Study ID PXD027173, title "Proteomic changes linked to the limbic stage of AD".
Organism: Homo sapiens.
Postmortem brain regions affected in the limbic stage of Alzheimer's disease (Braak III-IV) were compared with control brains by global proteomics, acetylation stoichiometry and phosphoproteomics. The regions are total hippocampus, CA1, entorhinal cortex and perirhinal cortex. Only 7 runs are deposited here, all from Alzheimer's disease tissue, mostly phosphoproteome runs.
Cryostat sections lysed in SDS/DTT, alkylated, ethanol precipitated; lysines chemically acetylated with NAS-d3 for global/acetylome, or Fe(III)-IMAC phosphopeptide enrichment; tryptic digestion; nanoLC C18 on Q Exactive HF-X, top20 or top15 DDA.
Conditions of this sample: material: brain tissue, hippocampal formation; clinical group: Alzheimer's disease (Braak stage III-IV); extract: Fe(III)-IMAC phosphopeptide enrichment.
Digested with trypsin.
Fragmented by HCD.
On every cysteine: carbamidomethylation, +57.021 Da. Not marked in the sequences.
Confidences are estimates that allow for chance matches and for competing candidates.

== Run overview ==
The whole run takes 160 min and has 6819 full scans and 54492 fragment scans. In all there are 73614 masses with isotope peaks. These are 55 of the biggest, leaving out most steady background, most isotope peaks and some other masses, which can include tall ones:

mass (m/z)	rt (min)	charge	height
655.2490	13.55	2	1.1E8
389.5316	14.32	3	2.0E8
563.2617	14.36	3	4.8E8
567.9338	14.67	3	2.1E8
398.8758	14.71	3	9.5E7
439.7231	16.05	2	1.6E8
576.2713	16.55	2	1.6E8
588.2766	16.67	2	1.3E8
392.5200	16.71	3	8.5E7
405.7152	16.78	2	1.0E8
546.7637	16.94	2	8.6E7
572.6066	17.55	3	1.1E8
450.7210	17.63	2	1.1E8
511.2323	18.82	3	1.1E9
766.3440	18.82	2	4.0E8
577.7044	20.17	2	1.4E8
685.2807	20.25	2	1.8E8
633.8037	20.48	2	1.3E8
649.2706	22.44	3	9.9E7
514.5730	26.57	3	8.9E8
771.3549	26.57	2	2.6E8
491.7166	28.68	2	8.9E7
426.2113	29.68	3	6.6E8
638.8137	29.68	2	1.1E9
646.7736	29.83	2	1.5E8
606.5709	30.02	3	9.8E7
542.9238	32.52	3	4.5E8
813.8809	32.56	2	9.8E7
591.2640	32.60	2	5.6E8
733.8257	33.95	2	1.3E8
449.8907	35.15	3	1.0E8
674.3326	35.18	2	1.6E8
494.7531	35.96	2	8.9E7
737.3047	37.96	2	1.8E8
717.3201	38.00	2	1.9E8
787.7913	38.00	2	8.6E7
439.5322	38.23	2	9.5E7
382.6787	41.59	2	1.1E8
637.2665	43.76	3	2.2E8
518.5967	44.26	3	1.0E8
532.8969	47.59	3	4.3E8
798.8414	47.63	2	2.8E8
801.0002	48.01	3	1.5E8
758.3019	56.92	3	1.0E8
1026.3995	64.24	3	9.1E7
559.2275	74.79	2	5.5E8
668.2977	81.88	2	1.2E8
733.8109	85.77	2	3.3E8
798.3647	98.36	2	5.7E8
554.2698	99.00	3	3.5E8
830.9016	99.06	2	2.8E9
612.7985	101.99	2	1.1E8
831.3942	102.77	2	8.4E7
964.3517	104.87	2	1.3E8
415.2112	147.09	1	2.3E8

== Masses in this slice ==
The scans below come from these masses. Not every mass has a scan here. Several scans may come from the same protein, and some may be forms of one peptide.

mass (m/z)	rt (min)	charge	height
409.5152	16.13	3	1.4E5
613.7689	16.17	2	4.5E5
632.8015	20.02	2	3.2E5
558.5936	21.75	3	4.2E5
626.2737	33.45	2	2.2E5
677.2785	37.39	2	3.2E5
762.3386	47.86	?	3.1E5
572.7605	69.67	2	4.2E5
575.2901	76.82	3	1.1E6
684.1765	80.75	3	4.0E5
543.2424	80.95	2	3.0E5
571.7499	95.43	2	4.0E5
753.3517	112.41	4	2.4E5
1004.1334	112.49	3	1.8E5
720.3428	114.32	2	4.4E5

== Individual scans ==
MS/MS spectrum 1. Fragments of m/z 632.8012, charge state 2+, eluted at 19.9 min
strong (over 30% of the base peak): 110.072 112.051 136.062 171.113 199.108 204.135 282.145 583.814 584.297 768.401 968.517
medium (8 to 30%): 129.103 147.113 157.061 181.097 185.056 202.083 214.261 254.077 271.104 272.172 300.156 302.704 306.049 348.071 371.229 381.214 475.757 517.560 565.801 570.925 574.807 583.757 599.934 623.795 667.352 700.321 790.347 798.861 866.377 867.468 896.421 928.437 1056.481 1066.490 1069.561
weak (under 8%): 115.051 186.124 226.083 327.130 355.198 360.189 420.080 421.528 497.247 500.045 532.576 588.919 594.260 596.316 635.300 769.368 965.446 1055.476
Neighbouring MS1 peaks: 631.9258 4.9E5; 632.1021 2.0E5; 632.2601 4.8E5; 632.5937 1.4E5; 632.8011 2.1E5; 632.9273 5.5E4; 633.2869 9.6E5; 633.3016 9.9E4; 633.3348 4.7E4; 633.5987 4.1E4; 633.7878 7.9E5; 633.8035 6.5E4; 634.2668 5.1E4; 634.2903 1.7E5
Peptide call: PTTVTAVHSGS[Phospho]K, tentative; alternatively PTTVTAVHS[Phospho]GSK, tentative
These differ only in where the modification sits.
From: Calcium/calmodulin-dependent protein kinase type 1D (CAMK1D, Q8IU85)
Peak assignments (first sequence): imm(H) (110.072), y1-H2O (129.103), y1 (147.113), a2 (171.113), b2-H2O (181.097), b2 (199.108), b3-H2O (282.145), b3 (300.156), y4-H3PO4 (360.189), internal VTAV (371.229), b4-H2O (381.214), y5-H3PO4 (497.247), precursor-H3PO4++ (583.814), y6-H3PO4 (596.316), precursor-H2O++ (623.795), y7-H3PO4 (667.352), y8-H3PO4 (768.401), y8 (866.377), y9-H3PO4 (867.468), y9 (965.446), y10-H3PO4 (968.517), y10 (1066.490), y11-H3PO4 (1069.561)

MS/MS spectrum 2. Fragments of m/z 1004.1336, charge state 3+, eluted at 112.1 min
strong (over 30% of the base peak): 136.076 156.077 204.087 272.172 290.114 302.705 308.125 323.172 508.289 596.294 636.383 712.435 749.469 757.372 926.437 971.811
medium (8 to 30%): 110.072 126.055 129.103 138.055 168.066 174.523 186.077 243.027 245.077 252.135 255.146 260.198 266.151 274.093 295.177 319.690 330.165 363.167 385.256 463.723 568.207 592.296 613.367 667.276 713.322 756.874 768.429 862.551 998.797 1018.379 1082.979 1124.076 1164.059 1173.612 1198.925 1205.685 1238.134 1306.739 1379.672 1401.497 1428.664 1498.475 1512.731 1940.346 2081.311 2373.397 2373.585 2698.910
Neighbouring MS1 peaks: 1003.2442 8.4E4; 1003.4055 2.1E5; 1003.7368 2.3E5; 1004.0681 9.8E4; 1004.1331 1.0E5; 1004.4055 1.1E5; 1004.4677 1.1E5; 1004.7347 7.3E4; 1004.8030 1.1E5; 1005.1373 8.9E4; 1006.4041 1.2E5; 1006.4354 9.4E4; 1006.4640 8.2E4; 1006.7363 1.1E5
Peptide call: GSYMEVEDNRS[Phospho]QVETDDLILKPGVVH, fairly confident
From: Aquaporin-4 (AQP4, P55087)
Peak assignments: imm(H) (110.072), imm(Y) (136.076), y1 (156.077), y2 (255.146), b3-H2O (290.114), b3 (308.125), internal VET (330.165), y5 (508.289), b5 (568.207), y6 (636.383), b6 (667.276), y7 (749.469), y8 (862.551), b17++ (1018.379), y20-NH3++ (1164.059), y11 (1205.685), y12 (1306.739)

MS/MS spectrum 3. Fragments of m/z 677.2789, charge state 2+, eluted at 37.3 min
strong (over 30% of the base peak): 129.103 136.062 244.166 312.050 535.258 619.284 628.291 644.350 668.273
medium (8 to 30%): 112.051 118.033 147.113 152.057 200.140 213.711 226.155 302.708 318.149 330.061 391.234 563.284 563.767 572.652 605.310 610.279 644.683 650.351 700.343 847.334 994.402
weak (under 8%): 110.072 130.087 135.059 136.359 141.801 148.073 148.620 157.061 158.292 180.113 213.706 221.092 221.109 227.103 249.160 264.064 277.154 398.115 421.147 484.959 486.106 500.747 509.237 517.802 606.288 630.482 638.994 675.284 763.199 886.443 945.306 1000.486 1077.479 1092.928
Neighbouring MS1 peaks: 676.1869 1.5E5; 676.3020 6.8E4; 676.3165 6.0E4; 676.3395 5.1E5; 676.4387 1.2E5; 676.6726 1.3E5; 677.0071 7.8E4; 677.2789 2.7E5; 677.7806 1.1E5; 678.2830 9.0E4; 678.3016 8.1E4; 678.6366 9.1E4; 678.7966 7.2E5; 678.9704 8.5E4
Peptide call: EGS[Phospho]GGSVHGDFPK, confident
From: Isoform 12 of Sorbin and SH3 domain-containing protein 1 (SORBS1, Q9BX66-12)
Peak assignments: imm(H) (110.072), y1-H2O (129.103), y1-NH3 (130.087), y1 (147.113), y2-H2O (226.155), y2 (244.166), y3 (391.234), y10++ (500.747), y11-H3PO4++ (535.258), y5 (563.284), y12-H3PO4++ (563.767), precursor-H3PO4++ (628.291), precursor-H2O++ (668.273), y6 (700.343), y8 (886.443), b10-H2O (945.306), y10 (1000.486)

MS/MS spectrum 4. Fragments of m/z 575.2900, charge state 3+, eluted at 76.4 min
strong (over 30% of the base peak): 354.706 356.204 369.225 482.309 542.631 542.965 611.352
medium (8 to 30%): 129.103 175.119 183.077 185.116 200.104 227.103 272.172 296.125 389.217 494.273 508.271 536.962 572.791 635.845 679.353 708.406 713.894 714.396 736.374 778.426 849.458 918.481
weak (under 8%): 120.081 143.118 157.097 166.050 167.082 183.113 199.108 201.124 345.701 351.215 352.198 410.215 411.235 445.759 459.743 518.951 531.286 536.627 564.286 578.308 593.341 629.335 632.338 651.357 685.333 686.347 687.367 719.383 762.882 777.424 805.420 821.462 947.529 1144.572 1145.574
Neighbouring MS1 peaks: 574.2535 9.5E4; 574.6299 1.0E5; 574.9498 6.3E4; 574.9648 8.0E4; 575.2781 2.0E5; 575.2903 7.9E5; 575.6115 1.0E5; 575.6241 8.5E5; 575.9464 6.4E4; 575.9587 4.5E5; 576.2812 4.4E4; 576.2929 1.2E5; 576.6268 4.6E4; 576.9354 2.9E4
Peptide call: AQRPPEGLS[Phospho]PELPPR, confident
From: Serine/threonine-protein kinase LMTK3 (LMTK3, Q96Q04)
Peak assignments: y1 (175.119), b2-NH3 (183.077), y3++ (185.116), internal PE-CO (199.108), b2 (200.104), internal PE (227.103), y2 (272.172), y6-H2O++ (345.701), y3-H2O (351.215), y3-NH3 (352.198), y6++ (354.706), b3 (356.204), y3 (369.225), y7-H3PO4++ (389.217), y8-H3PO4++ (445.759), b9-H3PO4++ (459.743), y4 (482.309), b10-H3PO4++ (508.271), precursor-H3PO4+++ (542.631), b11-H3PO4++ (572.791), y5-H2O (593.341), y5 (611.352), b12-H3PO4++ (629.335), y12-H3PO4++ (635.845), a6 (651.357), b6 (679.353), y6 (708.406), y13-H3PO4++ (713.894), b7 (736.374), y13++ (762.882), y7-H3PO4 (777.424), a8 (821.462), b8 (849.458), b9-H3PO4 (918.481), y9-H3PO4 (947.529), b11-H3PO4 (1144.572), b11-H3PO4 isotope (1145.574)

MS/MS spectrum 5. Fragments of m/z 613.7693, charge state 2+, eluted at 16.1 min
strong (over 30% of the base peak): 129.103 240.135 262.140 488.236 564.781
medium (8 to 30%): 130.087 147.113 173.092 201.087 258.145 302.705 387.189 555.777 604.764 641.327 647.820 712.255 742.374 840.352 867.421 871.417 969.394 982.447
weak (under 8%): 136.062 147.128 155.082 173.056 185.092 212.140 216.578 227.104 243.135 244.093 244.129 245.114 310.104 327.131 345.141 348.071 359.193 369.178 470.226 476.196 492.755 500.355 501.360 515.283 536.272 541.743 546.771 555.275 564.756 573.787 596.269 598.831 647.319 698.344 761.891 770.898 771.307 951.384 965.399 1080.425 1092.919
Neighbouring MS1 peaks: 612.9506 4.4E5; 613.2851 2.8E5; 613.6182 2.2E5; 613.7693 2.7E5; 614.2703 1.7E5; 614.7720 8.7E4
Peptide call: GSLEKGS[Phospho]PEDK, confident
From: Cystathionine beta-synthase (CBS, P35520)
Peak assignments: y1-H2O (129.103), y1-NH3 (130.087), y1 (147.113), internal PE (227.104), b3-H2O (240.135), internal LE (243.135), y2-H2O (244.129), y2-NH3 (245.114), b3 (258.145), y2 (262.140), a4 (359.193), b4-H2O (369.178), b4 (387.189), y4-H2O (470.226), y8-H2O++ (476.196), y4 (488.236), y9-H3PO4++ (492.755), b5 (515.283), y10-H3PO4++ (536.272), y9++ (541.743), b6-NH3 (555.275), precursor-H3PO4++ (564.781), precursor-H2O++ (604.764), b7-H3PO4 (641.327), y6 (712.255), y7-H3PO4 (742.374), y7 (840.352), b9-H3PO4 (867.421), y8-H3PO4 (871.417), y8-H2O (951.384), b9 (965.399), y8 (969.394), b10-H3PO4 (982.447), b10 (1080.425)

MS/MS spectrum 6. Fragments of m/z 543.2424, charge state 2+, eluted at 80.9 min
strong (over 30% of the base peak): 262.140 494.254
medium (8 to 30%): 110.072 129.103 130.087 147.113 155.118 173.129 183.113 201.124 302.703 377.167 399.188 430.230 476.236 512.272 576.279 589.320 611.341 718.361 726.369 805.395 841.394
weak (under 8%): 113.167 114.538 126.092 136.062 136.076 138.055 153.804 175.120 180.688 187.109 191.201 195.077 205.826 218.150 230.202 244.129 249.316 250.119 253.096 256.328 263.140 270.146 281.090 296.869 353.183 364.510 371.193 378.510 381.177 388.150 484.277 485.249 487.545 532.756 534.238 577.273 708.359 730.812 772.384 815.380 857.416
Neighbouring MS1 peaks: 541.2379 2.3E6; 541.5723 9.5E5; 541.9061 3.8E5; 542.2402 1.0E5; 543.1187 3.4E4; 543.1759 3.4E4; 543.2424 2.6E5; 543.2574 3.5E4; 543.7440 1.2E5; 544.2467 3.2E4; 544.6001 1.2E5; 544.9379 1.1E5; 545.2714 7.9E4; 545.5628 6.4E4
Peptide call: S[Phospho]LSELVDDK, confident
From: PH and SEC7 domain-containing protein 2 (PSD2, Q9BQI7)
Peak assignments: y1-H2O (129.103), y1-NH3 (130.087), y1 (147.113), internal LS-CO (173.129), b2-H3PO4 (183.113), internal LS (201.124), y2-H2O (244.129), a2 (253.096), y2 (262.140), b3-H3PO4 (270.146), b2 (281.090), y3 (377.167), b4-H3PO4 (399.188), y4 (476.236), precursor-H3PO4++ (494.254), b5-H3PO4 (512.272), precursor-H2O++ (534.238), y5 (589.320), b6-H3PO4 (611.341), y6 (718.361), b7-H3PO4 (726.369), y7 (805.395), b8-H3PO4 (841.394)

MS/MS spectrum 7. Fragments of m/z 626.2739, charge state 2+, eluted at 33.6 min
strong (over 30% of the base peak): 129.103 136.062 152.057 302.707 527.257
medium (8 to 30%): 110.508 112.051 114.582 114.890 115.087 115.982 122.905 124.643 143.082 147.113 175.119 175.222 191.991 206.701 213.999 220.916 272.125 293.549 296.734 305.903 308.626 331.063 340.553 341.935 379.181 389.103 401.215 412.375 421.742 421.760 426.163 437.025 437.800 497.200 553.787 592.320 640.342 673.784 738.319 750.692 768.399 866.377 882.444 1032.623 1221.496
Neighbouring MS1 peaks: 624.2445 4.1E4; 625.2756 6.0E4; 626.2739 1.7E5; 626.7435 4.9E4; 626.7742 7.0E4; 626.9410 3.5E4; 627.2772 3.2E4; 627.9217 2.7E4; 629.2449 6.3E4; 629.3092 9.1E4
Peptide call: AAENGALGS[Phospho]PER, confident
From: Serine/threonine-protein kinase LMTK3 (LMTK3, Q96Q04)
Peak assignments: a2 (115.087), b2 (143.082), y1 (175.119), b3 (272.125), y3 (401.215), b5-NH3 (426.163), b6-NH3 (497.200), y5-H3PO4 (527.257), y6-H3PO4 (640.342), y6 (738.319), y8-H3PO4 (768.399), y8 (866.377), y9-H3PO4 (882.444)

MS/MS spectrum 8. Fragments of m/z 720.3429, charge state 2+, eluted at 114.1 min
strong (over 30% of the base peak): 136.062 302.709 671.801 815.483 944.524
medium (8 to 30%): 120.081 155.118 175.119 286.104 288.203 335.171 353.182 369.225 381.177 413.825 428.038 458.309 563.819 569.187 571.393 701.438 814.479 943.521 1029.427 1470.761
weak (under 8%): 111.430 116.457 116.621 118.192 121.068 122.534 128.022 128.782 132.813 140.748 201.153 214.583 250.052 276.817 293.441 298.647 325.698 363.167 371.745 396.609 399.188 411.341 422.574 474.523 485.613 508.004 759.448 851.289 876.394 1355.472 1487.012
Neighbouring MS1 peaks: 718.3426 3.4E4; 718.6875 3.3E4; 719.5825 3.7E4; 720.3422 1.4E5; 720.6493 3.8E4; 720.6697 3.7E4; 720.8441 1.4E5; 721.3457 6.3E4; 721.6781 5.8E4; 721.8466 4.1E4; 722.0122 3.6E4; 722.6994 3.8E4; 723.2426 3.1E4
Peptide call: ESS[Phospho]IENEIAVLR, tentative; alternatively ES[Phospho]SIENEIAVLR, tentative
These differ only in where the modification sits.
From: Calcium/calmodulin-dependent protein kinase type 1D (CAMK1D, Q8IU85)
Peak assignments (first sequence): y1 (175.119), b3-H3PO4 (286.104), y2 (288.203), b4-H3PO4 (399.188), y4 (458.309), y5 (571.393), y7 (814.479), b7-H2O (851.289), y8 (943.521)

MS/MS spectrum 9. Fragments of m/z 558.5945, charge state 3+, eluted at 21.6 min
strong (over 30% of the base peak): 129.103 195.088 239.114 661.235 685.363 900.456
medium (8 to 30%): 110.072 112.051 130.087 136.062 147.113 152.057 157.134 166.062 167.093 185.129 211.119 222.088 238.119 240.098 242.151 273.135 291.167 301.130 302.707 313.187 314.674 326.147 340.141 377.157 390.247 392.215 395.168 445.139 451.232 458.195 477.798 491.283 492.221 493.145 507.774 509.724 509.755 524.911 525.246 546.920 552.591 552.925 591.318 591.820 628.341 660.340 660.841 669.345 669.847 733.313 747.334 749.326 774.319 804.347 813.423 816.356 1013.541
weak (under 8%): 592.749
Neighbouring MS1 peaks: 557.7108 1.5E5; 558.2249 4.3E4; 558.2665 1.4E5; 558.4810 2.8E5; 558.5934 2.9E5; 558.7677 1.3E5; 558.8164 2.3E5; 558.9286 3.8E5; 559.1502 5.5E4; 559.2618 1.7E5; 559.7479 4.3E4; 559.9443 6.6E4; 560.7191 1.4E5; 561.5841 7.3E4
Peptide call: THSS[Phospho]PALSQGHVTGSK, confident
From: PH and SEC7 domain-containing protein 2 (PSD2, Q9BQI7)
Peak assignments: imm(H) (110.072), y1-H2O (129.103), y1-NH3 (130.087), y1 (147.113), internal AL-CO (157.134), internal GH-CO (167.093), internal AL (185.129), internal GH (195.088), a2 (211.119), b2 (239.114), y3 (291.167), y6++ (314.674), b3 (326.147), y4 (392.215), b4-H3PO4 (395.168), y5 (491.283), b5-H3PO4 (492.221), b4 (493.145), y15+++ (524.911), precursor-H2O+++ (552.591), y12++ (591.318), y12++ isotope (591.820), y6 (628.341), b6 (661.235), y14-H3PO4++ (669.345), y14-H3PO4++ isotope (669.847), y7 (685.363), b7 (774.319), y8 (813.423), y9 (900.456), y10 (1013.541)

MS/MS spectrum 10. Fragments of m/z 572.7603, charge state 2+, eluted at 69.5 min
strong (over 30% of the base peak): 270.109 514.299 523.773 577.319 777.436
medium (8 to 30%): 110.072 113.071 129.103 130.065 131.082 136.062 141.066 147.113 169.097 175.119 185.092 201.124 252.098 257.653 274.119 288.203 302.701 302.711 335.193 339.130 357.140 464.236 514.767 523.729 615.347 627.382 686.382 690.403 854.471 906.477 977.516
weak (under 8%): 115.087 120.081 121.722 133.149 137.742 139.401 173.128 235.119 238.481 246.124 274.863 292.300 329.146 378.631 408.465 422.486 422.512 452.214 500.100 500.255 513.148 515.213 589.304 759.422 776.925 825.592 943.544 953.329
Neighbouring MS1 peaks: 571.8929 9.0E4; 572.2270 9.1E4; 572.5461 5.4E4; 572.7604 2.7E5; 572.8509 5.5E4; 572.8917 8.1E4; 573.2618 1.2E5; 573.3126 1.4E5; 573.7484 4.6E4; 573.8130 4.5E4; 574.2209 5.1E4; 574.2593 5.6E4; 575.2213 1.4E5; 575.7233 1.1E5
Peptide call: S[Phospho]AESLLESTK, confident
From: Isoform 12 of Sorbin and SH3 domain-containing protein 1 (SORBS1, Q9BX66-12)
Peak assignments: y1-H2O (129.103), b2-H3PO4 (141.066), y1 (147.113), internal SL-CO (173.128), internal SL (201.124), b3-H3PO4 (270.109), y3 (335.193), b4-H3PO4 (357.140), y4 (464.236), precursor-H3PO4++ (523.773), y5 (577.319), y6 (690.403), y7-H2O (759.422), y7 (777.436), y8 (906.477), y9 (977.516)

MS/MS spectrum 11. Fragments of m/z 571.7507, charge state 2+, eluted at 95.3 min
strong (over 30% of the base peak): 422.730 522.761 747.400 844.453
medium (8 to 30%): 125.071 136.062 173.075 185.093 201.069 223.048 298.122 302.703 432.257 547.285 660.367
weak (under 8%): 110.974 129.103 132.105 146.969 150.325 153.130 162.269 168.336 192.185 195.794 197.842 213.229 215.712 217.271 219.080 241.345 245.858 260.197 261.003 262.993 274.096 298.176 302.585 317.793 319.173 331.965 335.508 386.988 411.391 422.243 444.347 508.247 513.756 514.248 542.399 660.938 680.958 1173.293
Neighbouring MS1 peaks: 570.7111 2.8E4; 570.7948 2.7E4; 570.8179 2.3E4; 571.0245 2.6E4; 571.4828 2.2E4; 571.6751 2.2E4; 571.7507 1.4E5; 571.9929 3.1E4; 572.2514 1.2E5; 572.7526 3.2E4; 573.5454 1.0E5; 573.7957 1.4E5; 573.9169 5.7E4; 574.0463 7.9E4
Peptide call: S[Phospho]MPSLDLSGR, confident
From: Isoform 12 of Sorbin and SH3 domain-containing protein 1 (SORBS1, Q9BX66-12)
Peak assignments: internal PS (185.093), b2-H3PO4 (201.069), b3-H3PO4 (298.122), internal PSL (298.176), y3 (319.173), y8++ (422.730), y4 (432.257), precursor-H3PO4++ (522.761), y5 (547.285), y6 (660.367), y7 (747.400), y8 (844.453)

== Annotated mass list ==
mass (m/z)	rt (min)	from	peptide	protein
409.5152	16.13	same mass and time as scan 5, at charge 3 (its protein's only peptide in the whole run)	GSLEKGS[Phospho]PEDK	CBS (rests on one peptide)
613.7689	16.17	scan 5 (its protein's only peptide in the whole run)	GSLEKGS[Phospho]PEDK	CBS (rests on one peptide)
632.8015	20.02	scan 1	PTTVTAVHSGS[Phospho]K (site uncertain)	CAMK1D
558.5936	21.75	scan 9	THSS[Phospho]PALSQGHVTGSK	PSD2
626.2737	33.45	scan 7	AAENGALGS[Phospho]PER	LMTK3
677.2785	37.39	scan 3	EGS[Phospho]GGSVHGDFPK	SORBS1
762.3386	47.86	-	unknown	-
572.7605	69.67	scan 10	S[Phospho]AESLLESTK	SORBS1
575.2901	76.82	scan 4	AQRPPEGLS[Phospho]PELPPR	LMTK3
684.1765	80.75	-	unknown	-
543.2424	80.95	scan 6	S[Phospho]LSELVDDK	PSD2
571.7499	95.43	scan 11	S[Phospho]MPSLDLSGR	SORBS1
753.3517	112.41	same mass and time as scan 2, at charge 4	GSYMEVEDNRS[Phospho]QVETDDLILKPGVVH	AQP4
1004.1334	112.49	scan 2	GSYMEVEDNRS[Phospho]QVETDDLILKPGVVH	AQP4
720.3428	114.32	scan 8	ESS[Phospho]IENEIAVLR (site uncertain)	CAMK1D

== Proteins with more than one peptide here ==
- Scans 1 and 8: 2 peptides of Calcium/calmodulin-dependent protein kinase type 1D (CAMK1D, Q8IU85). These scans cover residues 63-74 and 374-385 of its 385 residues.
- Scans 3, 10 and 11: 3 peptides of Isoform 12 of Sorbin and SH3 domain-containing protein 1 (SORBS1, Q9BX66-12). These scans cover residues 697-706, 725-734 and 792-804 of its 1294 residues.
- Scans 4 and 7: 2 peptides of Serine/threonine-protein kinase LMTK3 (LMTK3, Q96Q04). These scans cover residues 224-238 and 943-954 of its 1460 residues.
- Scans 6 and 9: 2 peptides of PH and SEC7 domain-containing protein 2 (PSD2, Q9BQI7). These scans cover residues 476-484 and 746-761 of its 771 residues.